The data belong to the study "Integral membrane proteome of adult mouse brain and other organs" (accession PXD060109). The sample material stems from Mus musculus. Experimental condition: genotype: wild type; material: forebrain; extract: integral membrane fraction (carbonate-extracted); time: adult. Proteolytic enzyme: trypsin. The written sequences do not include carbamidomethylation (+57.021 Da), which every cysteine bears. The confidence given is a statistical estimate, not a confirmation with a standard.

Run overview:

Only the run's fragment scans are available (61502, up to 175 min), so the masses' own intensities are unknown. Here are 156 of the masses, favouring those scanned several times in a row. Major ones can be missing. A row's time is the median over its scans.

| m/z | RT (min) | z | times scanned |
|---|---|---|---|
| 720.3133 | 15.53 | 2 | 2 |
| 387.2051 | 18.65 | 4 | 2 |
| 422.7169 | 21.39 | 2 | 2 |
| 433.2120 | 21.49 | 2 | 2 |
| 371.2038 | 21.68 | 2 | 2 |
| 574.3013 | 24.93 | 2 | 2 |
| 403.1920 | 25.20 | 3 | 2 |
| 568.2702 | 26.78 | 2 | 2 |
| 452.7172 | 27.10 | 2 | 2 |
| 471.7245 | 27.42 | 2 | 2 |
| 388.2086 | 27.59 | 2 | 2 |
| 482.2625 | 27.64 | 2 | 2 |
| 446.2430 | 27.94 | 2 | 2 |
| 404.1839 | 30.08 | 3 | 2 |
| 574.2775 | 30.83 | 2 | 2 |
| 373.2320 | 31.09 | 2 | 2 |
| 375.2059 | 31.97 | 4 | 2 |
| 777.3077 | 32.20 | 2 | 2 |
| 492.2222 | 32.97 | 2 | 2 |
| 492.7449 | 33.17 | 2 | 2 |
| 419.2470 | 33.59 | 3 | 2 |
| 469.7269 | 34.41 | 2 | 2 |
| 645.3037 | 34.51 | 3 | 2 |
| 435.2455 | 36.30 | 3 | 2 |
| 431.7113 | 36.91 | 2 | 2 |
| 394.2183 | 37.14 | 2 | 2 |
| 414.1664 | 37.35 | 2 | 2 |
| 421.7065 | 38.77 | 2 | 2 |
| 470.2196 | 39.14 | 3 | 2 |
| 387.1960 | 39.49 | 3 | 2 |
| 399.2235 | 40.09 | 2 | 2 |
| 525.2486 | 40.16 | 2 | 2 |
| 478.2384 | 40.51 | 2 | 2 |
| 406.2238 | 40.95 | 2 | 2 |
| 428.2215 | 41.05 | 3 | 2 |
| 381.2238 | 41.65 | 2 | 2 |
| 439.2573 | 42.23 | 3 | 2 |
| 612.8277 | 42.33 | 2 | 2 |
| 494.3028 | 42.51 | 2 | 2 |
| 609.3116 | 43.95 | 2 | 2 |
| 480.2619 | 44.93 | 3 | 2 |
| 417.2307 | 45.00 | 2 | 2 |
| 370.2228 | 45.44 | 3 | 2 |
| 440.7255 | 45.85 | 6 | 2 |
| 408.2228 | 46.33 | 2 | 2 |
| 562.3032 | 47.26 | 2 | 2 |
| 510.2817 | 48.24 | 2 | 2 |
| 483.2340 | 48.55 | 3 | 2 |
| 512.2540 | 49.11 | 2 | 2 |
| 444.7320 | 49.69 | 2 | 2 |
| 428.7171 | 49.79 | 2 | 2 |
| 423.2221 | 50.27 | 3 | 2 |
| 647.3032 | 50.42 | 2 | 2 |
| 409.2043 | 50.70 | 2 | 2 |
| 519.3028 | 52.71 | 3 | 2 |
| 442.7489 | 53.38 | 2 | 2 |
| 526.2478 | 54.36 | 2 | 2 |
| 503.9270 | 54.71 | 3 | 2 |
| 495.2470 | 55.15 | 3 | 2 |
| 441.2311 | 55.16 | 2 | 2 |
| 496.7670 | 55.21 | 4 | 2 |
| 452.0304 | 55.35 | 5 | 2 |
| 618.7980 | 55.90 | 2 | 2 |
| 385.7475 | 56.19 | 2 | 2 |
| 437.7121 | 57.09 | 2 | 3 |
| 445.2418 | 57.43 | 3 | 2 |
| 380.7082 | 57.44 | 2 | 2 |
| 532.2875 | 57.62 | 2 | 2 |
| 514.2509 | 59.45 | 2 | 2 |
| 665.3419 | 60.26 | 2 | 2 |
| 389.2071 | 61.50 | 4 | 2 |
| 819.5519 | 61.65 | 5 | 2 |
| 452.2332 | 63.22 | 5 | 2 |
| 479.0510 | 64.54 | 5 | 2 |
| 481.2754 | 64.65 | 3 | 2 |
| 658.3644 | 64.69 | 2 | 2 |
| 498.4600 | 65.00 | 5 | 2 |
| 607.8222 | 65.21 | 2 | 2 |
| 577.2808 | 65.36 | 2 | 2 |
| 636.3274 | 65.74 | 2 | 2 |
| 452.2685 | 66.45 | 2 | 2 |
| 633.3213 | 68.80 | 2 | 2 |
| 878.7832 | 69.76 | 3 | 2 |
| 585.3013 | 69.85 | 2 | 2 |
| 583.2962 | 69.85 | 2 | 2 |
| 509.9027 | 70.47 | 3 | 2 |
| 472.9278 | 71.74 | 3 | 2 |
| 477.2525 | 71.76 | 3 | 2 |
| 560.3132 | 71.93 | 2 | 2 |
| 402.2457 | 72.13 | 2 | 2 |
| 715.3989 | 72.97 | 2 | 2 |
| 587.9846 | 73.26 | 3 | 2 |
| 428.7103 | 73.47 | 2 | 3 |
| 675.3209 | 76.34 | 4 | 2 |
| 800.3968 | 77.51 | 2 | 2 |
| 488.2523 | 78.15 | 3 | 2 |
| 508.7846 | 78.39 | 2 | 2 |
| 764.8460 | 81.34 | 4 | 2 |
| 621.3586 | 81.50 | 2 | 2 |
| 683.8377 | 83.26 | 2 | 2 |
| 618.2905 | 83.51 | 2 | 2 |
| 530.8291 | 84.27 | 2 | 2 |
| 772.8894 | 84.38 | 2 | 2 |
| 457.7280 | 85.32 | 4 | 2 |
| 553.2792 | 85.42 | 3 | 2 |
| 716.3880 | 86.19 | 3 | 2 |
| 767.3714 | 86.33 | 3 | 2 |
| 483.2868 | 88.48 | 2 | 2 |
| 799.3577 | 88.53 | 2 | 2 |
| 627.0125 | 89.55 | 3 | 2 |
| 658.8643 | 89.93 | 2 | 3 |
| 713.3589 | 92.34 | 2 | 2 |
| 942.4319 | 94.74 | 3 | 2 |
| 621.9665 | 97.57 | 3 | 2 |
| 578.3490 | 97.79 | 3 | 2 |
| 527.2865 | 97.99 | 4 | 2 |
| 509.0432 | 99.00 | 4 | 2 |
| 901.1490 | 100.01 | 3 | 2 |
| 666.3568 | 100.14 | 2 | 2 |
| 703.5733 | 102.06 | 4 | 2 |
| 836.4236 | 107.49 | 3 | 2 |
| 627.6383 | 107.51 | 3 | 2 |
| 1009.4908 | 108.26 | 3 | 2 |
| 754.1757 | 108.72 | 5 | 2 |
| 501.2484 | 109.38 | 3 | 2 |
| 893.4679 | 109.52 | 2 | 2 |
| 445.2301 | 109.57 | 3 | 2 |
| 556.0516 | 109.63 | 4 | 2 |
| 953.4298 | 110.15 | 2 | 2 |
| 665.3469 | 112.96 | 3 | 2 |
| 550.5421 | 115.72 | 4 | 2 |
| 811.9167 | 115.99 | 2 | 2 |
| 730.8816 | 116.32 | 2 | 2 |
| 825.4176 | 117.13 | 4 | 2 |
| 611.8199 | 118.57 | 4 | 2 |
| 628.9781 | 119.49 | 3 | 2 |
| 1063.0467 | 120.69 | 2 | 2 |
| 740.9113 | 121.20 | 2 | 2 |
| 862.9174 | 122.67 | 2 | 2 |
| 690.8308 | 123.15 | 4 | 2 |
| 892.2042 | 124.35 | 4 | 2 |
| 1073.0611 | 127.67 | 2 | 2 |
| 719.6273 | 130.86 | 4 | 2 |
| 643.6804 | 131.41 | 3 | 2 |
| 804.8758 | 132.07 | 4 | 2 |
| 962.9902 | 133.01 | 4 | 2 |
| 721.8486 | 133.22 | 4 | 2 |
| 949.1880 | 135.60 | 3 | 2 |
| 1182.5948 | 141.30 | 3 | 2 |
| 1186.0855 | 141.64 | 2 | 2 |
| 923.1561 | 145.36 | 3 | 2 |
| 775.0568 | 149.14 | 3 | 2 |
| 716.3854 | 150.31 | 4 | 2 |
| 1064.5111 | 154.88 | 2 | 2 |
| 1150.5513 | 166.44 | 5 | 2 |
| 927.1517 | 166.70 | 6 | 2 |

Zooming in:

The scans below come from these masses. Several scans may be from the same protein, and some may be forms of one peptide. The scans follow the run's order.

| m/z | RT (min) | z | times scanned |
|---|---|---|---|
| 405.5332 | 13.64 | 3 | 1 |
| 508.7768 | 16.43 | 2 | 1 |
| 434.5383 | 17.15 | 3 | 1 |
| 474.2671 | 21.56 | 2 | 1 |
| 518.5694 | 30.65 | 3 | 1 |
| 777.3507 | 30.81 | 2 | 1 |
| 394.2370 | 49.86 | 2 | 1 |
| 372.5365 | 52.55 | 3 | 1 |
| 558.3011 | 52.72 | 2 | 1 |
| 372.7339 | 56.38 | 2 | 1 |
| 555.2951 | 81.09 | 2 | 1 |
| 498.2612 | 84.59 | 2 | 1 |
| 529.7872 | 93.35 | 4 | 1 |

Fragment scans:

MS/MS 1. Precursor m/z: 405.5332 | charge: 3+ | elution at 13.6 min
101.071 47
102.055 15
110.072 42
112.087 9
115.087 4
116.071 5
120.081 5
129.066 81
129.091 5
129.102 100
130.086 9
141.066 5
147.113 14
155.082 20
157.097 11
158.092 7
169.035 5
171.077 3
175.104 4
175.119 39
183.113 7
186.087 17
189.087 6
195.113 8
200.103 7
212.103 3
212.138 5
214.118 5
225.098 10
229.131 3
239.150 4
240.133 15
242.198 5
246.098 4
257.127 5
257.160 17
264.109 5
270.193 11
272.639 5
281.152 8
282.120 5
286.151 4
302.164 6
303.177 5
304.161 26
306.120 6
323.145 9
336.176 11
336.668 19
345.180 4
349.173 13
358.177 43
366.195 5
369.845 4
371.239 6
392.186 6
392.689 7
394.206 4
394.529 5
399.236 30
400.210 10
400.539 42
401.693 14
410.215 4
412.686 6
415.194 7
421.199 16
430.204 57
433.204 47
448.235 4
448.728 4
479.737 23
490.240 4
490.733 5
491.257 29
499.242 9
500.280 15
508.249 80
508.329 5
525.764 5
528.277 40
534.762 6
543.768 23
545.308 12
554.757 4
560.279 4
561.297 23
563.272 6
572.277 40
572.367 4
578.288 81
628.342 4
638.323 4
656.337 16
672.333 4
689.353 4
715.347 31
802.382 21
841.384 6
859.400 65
Annotation: 175.119 [y1 +R] | 303.177 [y2 +Q] | 491.257 [y4 +ST] | 578.288 [y5 +S] | 715.347 [y6 +H] | 358.177 [y6^2+] | 802.382 [y7 +S] | 401.693 [y7^2+] | 859.400 [y8 +G] | 430.204 [y8^2+] | 479.737 [y9^2+ +V] | 508.249 [y10^2+ +G] | 543.768 [y11^2+ +A] | 572.277 [y12^2+ +G] | 129.066 [b2 +AG] | 200.103 [b3 +A] | 257.127 [b4 +G] | 158.092 [y1-NH3] | 286.151 [y2-NH3] | 560.279 [y5-H2O] | 349.173 [y6-H2O^2+] | 392.689 [y7-H2O^2+] | 841.384 [y8-H2O] | 421.199 [y8-H2O^2+] | 499.242 [y10-H2O^2+] | 534.762 [y11-H2O^2+] | 563.272 [y12-H2O^2+] | 101.071 [a2] | 229.131 [a4] | 129.102 [internal GV-CO] | 157.097 [internal GV] | 171.077 [internal ST-H2O] | 186.087 [internal GAG] | 189.087 [internal ST] | 214.118 [internal GVG] | 225.098 [internal SH] | 264.109 [internal GSH-H2O] | 282.120 [internal GSH] | 110.072 [imm(H)] | 112.087 [imm(R-NH3)]
Likeliest peptide: AGAGVGSHSSTQR [confident, 99%]
Source protein: Neurexin-2 (Nrxn2, E9Q7X7)
Likely also present: RIEEQKEER/3 at m/z 406.21, with 270.193 [b2] | 304.161 [y2] | 399.236 [b3] | 433.204 [y3] | 528.277 [b4] | 561.297 [y4] | 656.337 [b5] | 689.353 [y5]

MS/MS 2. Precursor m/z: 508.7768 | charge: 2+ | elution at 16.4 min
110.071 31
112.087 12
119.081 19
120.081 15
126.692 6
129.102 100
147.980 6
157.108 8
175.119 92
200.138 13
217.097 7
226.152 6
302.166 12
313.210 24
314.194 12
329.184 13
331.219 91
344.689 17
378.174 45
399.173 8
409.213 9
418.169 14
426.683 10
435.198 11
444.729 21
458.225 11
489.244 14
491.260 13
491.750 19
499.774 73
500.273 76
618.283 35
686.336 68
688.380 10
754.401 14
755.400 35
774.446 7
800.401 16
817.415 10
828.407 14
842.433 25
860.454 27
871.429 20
Annotation: 175.119 [y1 +R] | 331.219 [y2 +R] | 688.380 [y5 +ELD] | 344.689 [y5^2+] | 817.415 [y6 +E] | 409.213 [y6^2+] | 444.729 [y7^2+ +A] | 200.138 [b2 +KA] | 329.184 [b3 +E] | 458.225 [b4 +E] | 686.336 [b6 +LD] | 842.433 [b7 +R] | 157.108 [y1-H2O] | 313.210 [y2-H2O] | 314.194 [y2-NH3] | 871.429 [y7-NH3] | 499.774 [precursor-H2O^2+] | 112.087 [imm(R-NH3)] | 500.273 [precursor-H2O^2+ isotope]
Likeliest peptide: KAEELDRR [confident, 99%]
Source protein: Secretory carrier-associated membrane protein 3 (Scamp3, O35609)

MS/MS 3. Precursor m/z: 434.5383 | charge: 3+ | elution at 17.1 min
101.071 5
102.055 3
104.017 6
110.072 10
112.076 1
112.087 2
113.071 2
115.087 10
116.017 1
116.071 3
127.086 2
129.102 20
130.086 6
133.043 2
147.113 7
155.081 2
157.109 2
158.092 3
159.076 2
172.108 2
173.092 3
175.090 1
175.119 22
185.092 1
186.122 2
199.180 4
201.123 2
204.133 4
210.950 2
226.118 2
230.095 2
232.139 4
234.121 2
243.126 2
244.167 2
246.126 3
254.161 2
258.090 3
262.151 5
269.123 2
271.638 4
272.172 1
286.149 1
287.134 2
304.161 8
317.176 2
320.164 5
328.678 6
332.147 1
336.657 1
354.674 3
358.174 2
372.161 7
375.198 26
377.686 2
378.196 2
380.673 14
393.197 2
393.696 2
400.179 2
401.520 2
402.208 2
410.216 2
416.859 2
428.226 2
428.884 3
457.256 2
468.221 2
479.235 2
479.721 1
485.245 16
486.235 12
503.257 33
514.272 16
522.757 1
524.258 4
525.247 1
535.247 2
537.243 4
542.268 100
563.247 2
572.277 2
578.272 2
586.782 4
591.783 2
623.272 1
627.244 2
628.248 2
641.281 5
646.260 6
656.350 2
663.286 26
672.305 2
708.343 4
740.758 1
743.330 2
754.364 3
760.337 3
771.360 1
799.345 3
Annotation: 175.119 [y1 +R] | 304.161 [y2 +E] | 375.198 [y3 +A] | 503.257 [y4 +Q] | 663.286 [y5 +C] | 332.147 [y5^2+] | 760.337 [y6 +P] | 380.673 [y6^2+] | 254.161 [b2 +RP] | 428.226 [b4 +SS] | 485.245 [b5 +G] | 243.126 [b5^2+] | 542.268 [b6 +G] | 271.638 [b6^2+] | 320.164 [b7^2+ +P] | 799.345 [b8 +C] | 400.179 [b8^2+] | 157.109 [y1-H2O] | 158.092 [y1-NH3] | 286.149 [y2-H2O] | 287.134 [y2-NH3] | 358.174 [y3-NH3] | 486.235 [y4-NH3] | 646.260 [y5-NH3] | 372.161 [y6-NH3^2+] | 410.216 [b4-H2O] | 468.221 [b5-NH3] | 234.121 [b5-H2O^2+] | 524.258 [b6-H2O] | 514.272 [a6] | 771.360 [a8] | 127.086 [internal GP-CO] | 155.081 [internal GP] | 185.092 [internal PS] | 230.095 [internal PC-CO] | 258.090 [internal PC] | 101.071 [imm(Q)] | 102.055 [imm(E)] | 112.087 [imm(R-NH3)] | 133.043 [imm(C(cam))]
Likeliest peptide: RPSSGGPCQAER [confident, 99%]
Source protein: Neurexin-2 (Nrxn2, E9Q7X7)

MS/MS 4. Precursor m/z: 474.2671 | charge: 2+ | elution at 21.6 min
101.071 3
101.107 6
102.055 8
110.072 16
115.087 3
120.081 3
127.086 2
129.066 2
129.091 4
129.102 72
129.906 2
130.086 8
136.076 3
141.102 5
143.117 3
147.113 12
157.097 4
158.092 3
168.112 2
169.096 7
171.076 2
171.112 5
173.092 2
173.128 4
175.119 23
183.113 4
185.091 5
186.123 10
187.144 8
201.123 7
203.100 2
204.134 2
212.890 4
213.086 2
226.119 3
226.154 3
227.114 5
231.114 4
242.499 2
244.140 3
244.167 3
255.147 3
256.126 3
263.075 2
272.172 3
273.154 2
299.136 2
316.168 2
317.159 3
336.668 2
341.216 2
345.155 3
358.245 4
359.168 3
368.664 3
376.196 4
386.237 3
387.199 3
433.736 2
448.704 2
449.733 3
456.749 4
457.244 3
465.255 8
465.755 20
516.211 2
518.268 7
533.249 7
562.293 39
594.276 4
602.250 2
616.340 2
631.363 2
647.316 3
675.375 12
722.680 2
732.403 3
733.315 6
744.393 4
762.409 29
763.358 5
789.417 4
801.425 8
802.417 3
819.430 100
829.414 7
Annotation: 175.119 [y1 +R] | 376.196 [y3 +NS] | 562.293 [y5 +SV] | 675.375 [y6 +I] | 762.409 [y7 +S] | 819.430 [y8 +G] | 186.123 [b2 +KG] | 273.154 [b3 +S] | 386.237 [b4 +I] | 158.092 [y1-NH3] | 244.140 [y2-H2O] | 359.168 [y3-NH3] | 457.244 [y4-H2O] | 744.393 [y7-H2O] | 801.425 [y8-H2O] | 802.417 [y8-NH3] | 168.112 [b2-H2O] | 169.096 [b2-NH3] | 255.147 [b3-H2O] | 256.126 [b3-NH3] | 101.107 [a1] | 358.245 [a4] | 465.255 [precursor-H2O^2+] | 465.755 [precursor-NH3^2+] | 173.128 [internal SI-CO] | 183.113 [internal SI-H2O] | 201.123 [internal SI]
Likeliest peptide: KGSISVNSR [confident, 99%]
Source protein: Neurexin-2 (Nrxn2, E9Q7X7)

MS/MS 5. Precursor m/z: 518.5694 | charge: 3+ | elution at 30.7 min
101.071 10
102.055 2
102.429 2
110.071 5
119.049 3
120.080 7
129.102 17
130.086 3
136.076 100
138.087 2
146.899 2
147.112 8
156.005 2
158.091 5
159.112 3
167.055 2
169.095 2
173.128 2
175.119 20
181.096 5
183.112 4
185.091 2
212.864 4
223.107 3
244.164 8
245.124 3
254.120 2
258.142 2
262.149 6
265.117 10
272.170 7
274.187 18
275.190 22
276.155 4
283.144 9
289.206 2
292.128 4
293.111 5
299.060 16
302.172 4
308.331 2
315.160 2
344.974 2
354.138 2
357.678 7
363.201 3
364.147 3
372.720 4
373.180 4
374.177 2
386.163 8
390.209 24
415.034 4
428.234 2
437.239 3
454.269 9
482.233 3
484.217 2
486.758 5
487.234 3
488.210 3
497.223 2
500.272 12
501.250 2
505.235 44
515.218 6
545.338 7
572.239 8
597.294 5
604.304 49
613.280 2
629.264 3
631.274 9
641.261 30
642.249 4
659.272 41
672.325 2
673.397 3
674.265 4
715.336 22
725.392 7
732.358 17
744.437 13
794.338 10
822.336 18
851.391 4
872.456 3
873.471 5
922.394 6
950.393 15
Annotation: 175.119 [y1 +R] | 262.149 [y2 +S] | 390.209 [y3 +Q] | 505.235 [y4 +D] | 604.304 [y5 +V] | 732.358 [y6 +Q] | 515.218 [b4] | 572.239 [b5 +G] | 659.272 [b6 +S] | 822.336 [b7 +Y] | 950.393 [b8 +Q] | 158.091 [y1-NH3] | 245.124 [y2-NH3] | 373.180 [y3-NH3] | 488.210 [y4-NH3] | 715.336 [y6-NH3] | 357.678 [y6-H2O^2+] | 254.120 [b2-NH3] | 641.261 [b6-H2O] | 642.249 [b6-NH3] | 631.274 [a6] | 794.338 [a7] | 922.394 [a8] | 292.128 [internal YQ] | 101.071 [imm(Q)] | 102.055 [imm(E)] | 136.076 [imm(Y)]
Likeliest peptide: NRDEGSYQVDQSR [confident, 99%]
Source protein: Neurexin-2 (Nrxn2, E9Q7X7)
Likely also present: YEAQKLER/2 at m/z 518.77, with 293.111 [b2] | 364.147 [b3] | 545.338 [y4] | 673.397 [y5] | 744.437 [y6] | 873.471 [y7]

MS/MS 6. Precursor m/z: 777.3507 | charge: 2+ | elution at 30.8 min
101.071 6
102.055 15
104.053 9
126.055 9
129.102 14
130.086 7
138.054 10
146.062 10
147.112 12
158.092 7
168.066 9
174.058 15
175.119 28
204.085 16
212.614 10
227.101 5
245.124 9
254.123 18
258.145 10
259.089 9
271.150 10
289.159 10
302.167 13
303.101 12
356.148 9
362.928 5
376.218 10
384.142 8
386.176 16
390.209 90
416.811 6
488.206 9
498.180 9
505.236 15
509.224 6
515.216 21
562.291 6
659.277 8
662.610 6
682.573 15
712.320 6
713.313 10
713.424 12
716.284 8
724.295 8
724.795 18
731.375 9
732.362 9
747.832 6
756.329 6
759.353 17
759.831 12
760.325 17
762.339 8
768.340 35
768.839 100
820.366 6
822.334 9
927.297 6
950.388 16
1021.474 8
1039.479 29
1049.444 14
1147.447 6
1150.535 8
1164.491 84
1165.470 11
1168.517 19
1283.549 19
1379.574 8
Same neutral mass as scan 5, at another charge and at about the same time. Recurring here: that scan's b4, b6, b7, b8, y1, y3, y4 and y6.
Annotation: 175.119 [y1 +R] | 390.209 [y3 +QS] | 505.236 [y4 +D] | 732.362 [y6 +QV] | 1039.479 [y9 +GSY] | 1168.517 [y10 +E] | 1283.549 [y11 +D] | 271.150 [b2 +NR] | 386.176 [b3 +D] | 515.216 [b4 +E] | 659.277 [b6 +GS] | 822.334 [b7 +Y] | 950.388 [b8 +Q] | 1049.444 [b9 +V] | 1164.491 [b10 +D] | 1379.574 [b12 +QS] | 158.092 [y1-NH3] | 245.124 [y2-NH3] | 488.206 [y4-NH3] | 1021.474 [y9-H2O] | 254.123 [b2-NH3] | 1147.447 [b10-NH3] | 768.340 [precursor-H2O^2+] | 768.839 [precursor-NH3^2+] | 101.071 [imm(Q)] | 102.055 [imm(E)]
Likeliest peptide: NRDEGSYQVDQSR [confident, 99%]
Source protein: Neurexin-2 (Nrxn2, E9Q7X7)

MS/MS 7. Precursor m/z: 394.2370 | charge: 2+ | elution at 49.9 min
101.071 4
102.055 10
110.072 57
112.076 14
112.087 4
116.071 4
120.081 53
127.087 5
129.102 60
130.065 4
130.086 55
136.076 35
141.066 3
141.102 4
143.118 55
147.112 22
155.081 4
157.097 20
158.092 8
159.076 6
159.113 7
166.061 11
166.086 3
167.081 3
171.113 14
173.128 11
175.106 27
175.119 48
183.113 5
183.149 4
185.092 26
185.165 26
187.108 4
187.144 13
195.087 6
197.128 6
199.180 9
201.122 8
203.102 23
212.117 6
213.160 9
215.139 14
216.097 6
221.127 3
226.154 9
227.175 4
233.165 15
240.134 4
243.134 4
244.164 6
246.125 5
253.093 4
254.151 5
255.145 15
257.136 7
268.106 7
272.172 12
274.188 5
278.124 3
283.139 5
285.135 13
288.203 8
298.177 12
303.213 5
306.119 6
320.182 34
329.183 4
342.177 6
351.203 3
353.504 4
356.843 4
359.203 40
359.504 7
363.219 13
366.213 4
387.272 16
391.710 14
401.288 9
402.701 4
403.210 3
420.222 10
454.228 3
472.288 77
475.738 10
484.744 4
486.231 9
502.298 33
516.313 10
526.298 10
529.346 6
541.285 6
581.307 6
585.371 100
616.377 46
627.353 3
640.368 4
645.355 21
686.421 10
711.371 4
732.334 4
Annotation: 175.119 [y1 +R] | 272.172 [y2 +P] | 359.203 [y3 +S] | 472.288 [y4 +L] | 585.371 [y5 +L] | 686.421 [y6 +T] | 203.102 [b2 +TT] | 158.092 [y1-NH3] | 255.145 [y2-NH3] | 342.177 [y3-NH3] | 185.092 [b2-H2O] | 298.177 [b3-H2O] | 175.106 [a2] | 112.087 [imm(R-NH3)]
Likeliest peptide: TTLLSPR [confident, 99%]
Source protein: Neurexin-2 (Nrxn2, E9Q7X7) (or a close relative)

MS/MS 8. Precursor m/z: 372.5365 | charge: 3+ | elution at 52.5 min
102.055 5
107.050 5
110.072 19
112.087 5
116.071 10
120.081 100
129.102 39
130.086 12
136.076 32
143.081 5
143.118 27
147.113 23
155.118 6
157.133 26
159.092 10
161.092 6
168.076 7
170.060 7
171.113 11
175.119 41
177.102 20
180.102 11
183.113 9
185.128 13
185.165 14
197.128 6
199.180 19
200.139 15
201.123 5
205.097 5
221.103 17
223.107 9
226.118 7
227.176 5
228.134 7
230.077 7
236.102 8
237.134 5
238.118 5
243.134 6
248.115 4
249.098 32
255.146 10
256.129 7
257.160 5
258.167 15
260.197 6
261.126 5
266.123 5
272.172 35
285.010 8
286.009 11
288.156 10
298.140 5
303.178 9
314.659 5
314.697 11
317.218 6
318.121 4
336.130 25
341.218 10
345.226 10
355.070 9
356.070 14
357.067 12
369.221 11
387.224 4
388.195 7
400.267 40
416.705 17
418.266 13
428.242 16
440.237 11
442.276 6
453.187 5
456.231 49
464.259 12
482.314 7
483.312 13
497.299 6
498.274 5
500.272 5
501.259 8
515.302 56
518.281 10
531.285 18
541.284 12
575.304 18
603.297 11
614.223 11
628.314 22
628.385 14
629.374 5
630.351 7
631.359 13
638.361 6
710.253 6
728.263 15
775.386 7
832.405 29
Annotation: 175.119 [y1 +R] | 303.178 [y2 +Q] | 440.237 [y3 +H] | 541.284 [y4 +T] | 628.314 [y5 +S] | 314.659 [y5^2+] | 775.386 [y6 +F] | 388.195 [y6^2+] | 832.405 [y7 +G] | 416.705 [y7^2+] | 185.128 [b2 +LA] | 341.218 [b4 +VG] | 157.133 [a2] | 228.134 [internal AVG] | 110.072 [imm(H)] | 112.087 [imm(R-NH3)] | 120.081 [imm(F)]
Likeliest peptide: LAVGFSTHQR [confident, 99%]
Source protein: Neurexin-2 (Nrxn2, E9Q7X7)
Likely also present: GRGGAGFPTGLK/3 at m/z 373.21, with 147.113 [y1] | 260.197 [y2] | 317.218 [y3] | 418.266 [y4] | 456.231 [b6] | 603.297 [b7]

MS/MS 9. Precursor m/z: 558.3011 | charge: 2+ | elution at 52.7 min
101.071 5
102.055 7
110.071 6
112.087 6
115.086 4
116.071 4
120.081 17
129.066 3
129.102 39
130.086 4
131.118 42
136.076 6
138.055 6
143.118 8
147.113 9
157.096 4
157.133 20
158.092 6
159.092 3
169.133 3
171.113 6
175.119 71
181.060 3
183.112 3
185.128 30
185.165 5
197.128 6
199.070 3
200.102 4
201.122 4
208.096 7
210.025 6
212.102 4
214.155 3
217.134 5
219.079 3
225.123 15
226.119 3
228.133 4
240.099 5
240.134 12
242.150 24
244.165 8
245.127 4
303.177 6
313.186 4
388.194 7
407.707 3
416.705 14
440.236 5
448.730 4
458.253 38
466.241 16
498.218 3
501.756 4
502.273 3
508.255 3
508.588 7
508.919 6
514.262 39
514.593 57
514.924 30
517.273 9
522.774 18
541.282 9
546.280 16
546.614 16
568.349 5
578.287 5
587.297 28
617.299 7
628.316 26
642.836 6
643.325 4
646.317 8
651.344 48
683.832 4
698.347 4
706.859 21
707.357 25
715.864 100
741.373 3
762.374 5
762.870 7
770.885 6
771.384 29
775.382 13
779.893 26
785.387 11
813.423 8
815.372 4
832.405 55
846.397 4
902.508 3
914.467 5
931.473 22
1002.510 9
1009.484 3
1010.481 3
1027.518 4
Same neutral mass as scan 8, at another charge and at about the same time. The peaks in common include scan 8's y2, y3, y4, y5, y6, y6^2+, y7 and y7^2+.
Annotation: 175.119 [y1 +R] | 303.177 [y2 +Q] | 440.236 [y3 +H] | 541.282 [y4 +T] | 628.316 [y5 +S] | 775.382 [y6 +F] | 388.194 [y6^2+] | 832.405 [y7 +G] | 416.705 [y7^2+] | 931.473 [y8 +V] | 466.241 [y8^2+] | 1002.510 [y9 +A] | 501.756 [y9^2+] | 185.128 [b2 +LA] | 813.423 [b8] | 158.092 [y1-NH3] | 815.372 [y7-NH3] | 157.133 [a2] | 228.133 [internal AVG] | 101.071 [imm(Q)] | 110.071 [imm(H)] | 112.087 [imm(R-NH3)] | 120.081 [imm(F)]
Likeliest peptide: LAVGFSTHQR [confident, 99%]
Source protein: Neurexin-2 (Nrxn2, E9Q7X7)

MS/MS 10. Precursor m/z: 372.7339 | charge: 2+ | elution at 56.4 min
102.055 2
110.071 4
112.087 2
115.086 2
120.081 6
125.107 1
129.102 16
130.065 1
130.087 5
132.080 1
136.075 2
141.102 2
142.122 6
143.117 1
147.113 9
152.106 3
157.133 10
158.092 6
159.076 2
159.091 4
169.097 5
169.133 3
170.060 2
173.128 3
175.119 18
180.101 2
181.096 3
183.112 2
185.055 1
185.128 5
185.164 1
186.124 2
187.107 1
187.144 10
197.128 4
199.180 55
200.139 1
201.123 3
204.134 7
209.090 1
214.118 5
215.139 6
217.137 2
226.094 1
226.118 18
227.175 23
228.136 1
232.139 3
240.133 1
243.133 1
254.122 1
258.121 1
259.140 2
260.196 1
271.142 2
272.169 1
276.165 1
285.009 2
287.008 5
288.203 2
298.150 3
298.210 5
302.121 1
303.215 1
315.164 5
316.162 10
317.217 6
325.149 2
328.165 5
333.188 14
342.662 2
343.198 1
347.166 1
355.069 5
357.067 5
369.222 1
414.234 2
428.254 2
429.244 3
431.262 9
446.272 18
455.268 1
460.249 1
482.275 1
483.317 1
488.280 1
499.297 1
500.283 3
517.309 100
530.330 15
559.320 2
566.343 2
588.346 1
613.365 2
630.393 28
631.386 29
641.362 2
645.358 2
Annotation: 147.113 [y1 +K] | 204.134 [y2 +G] | 317.217 [y3 +L] | 431.262 [y4 +N] | 530.330 [y5 +V] | 215.139 [b2 +LT] | 428.254 [b4 +VN] | 129.102 [y1-H2O] | 130.087 [y1-NH3] | 186.124 [y2-H2O] | 187.107 [y2-NH3] | 414.234 [y4-NH3] | 613.365 [y6-H2O] | 197.128 [b2-H2O] | 187.144 [a2]
Likeliest peptide: LTVNLGK [confident, 98%]
Source protein: a variant or close relative of Neurexin-2 (Nrxn2, E9Q7X7)

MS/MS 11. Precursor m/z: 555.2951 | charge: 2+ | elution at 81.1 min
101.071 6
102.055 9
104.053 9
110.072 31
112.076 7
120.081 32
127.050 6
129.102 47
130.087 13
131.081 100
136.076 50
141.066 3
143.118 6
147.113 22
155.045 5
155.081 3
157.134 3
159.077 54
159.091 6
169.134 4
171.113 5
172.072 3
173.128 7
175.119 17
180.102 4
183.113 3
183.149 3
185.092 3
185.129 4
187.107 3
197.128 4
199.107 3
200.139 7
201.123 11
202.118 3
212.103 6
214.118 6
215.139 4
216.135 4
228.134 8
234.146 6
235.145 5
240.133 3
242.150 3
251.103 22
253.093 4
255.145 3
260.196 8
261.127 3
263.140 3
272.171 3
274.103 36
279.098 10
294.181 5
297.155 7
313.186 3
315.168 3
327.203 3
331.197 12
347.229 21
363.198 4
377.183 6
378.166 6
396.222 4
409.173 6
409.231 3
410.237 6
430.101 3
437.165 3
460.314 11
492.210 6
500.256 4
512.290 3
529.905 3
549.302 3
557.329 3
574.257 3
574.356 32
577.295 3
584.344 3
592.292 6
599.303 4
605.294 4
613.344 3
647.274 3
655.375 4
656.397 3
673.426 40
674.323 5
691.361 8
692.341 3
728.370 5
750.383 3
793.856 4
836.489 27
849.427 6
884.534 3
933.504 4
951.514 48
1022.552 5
Annotation: 147.113 [y1 +K] | 260.196 [y2 +L] | 347.229 [y3 +S] | 460.314 [y4 +L] | 574.356 [y5 +N] | 673.426 [y6 +V] | 836.489 [y7 +Y] | 951.514 [y8 +D] | 1022.552 [y9 +A] | 159.077 [b2 +SA] | 274.103 [b3 +D] | 437.165 [b4 +Y] | 129.102 [y1-H2O] | 130.087 [y1-NH3] | 557.329 [y5-NH3] | 656.397 [y6-NH3] | 410.237 [y7-NH3^2+] | 933.504 [y8-H2O] | 141.066 [b2-H2O] | 131.081 [a2] | 409.173 [a4] | 173.128 [internal LS-CO] | 183.113 [internal LS-H2O] | 200.139 [internal NL-CO] | 201.123 [internal LS] | 214.118 [internal VN] | 228.134 [internal NL] | 235.145 [internal YV-CO] | 251.103 [internal DY-CO] | 263.140 [internal YV] | 279.098 [internal DY] | 297.155 [internal NLS-H2O] | 315.168 [internal NLS] | 327.203 [internal VNL] | 377.183 [internal YVN] | 378.166 [internal DYV] | 492.210 [internal DYVN] | 136.076 [imm(Y)]
Likeliest peptide: SADYVNLSLK [confident, 99%]
Source protein: Neurexin-2 (Nrxn2, E9Q7X7)

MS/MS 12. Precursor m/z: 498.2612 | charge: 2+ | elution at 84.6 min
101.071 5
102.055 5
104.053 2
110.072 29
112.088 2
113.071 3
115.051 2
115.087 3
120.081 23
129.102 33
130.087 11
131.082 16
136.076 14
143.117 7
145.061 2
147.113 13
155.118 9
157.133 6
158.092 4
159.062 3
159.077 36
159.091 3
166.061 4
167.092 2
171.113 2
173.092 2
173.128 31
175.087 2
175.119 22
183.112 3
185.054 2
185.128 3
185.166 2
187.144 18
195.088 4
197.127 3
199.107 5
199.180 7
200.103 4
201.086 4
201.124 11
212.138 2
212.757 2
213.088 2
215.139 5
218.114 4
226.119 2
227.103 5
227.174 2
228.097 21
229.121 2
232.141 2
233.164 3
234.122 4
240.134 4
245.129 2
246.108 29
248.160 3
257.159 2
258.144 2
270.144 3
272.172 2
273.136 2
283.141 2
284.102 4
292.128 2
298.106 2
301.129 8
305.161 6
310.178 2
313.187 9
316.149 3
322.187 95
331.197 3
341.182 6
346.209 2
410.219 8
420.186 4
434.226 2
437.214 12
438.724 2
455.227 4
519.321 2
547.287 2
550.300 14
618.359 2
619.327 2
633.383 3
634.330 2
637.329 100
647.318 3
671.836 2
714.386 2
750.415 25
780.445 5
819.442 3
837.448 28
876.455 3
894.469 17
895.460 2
Annotation: 175.119 [y1 +R] | 322.187 [y2 +F] | 437.214 [y3 +D] | 550.300 [y4 +L] | 637.329 [y5 +S] | 750.415 [y6 +I] | 837.448 [y7 +S] | 894.469 [y8 +G] | 159.077 [b2 +TG] | 246.108 [b3 +S] | 158.092 [y1-NH3] | 305.161 [y2-NH3] | 420.186 [y3-NH3] | 819.442 [y7-H2O] | 410.219 [y7-H2O^2+] | 876.455 [y8-H2O] | 228.097 [b3-H2O] | 341.182 [b4-H2O] | 131.082 [a2] | 218.114 [a3] | 145.061 [internal GS] | 173.128 [internal SI-CO] | 183.112 [internal SI-H2O] | 201.124 [internal SI] | 240.134 [internal GSI-H2O] | 258.144 [internal GSI] | 316.149 [internal SLD] | 112.088 [imm(R-NH3)] | 120.081 [imm(F)]
Likeliest peptide: TGSISLDFR [confident, 99%]
Source protein: Neurexin-2 (Nrxn2, E9Q7X7)

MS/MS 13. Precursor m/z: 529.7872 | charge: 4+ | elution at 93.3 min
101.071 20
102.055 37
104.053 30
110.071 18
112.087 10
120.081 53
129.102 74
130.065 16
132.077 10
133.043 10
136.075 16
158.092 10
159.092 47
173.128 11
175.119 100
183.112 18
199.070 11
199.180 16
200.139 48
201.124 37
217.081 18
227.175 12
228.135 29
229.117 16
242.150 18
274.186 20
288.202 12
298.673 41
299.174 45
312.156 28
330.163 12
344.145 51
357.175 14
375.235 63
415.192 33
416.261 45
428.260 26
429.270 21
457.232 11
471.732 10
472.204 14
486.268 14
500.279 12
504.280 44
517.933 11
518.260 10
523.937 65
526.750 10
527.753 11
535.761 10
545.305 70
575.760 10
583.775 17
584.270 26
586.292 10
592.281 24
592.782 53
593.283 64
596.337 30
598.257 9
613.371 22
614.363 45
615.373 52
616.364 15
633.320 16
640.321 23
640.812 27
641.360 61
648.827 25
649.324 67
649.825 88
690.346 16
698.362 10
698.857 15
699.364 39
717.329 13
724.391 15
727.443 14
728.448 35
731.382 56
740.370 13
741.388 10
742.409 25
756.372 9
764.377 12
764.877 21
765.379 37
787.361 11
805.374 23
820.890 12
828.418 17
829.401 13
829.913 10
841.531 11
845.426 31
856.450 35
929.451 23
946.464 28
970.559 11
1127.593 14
Annotation: nothing assigned
Likeliest peptide: unknown

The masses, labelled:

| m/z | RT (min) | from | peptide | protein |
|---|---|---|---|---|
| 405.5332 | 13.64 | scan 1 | AGAGVGSHSSTQR | Nrxn2 |
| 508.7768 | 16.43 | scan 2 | KAEELDRR | Scamp3 |
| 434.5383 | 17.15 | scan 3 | RPSSGGPCQAER | Nrxn2 |
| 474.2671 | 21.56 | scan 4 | KGSISVNSR | Nrxn2 |
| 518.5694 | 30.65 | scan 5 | NRDEGSYQVDQSR | Nrxn2 |
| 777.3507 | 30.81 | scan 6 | NRDEGSYQVDQSR | Nrxn2 |
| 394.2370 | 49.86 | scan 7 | TTLLSPR | Nrxn2 (or a close relative) |
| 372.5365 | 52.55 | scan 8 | LAVGFSTHQR | Nrxn2 |
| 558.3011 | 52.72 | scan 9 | LAVGFSTHQR | Nrxn2 |
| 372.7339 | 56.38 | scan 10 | LTVNLGK | a variant or close relative of Nrxn2 |
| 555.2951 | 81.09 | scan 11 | SADYVNLSLK | Nrxn2 |
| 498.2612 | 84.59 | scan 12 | TGSISLDFR | Nrxn2 |
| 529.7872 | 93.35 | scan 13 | unlabelled | - |

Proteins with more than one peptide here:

- Scans 1, 3, 4, 5, 6, 7, 8, 9, 10, 11 and 12: 9 peptides of Neurexin-2 (Nrxn2, E9Q7X7) or of its close relatives.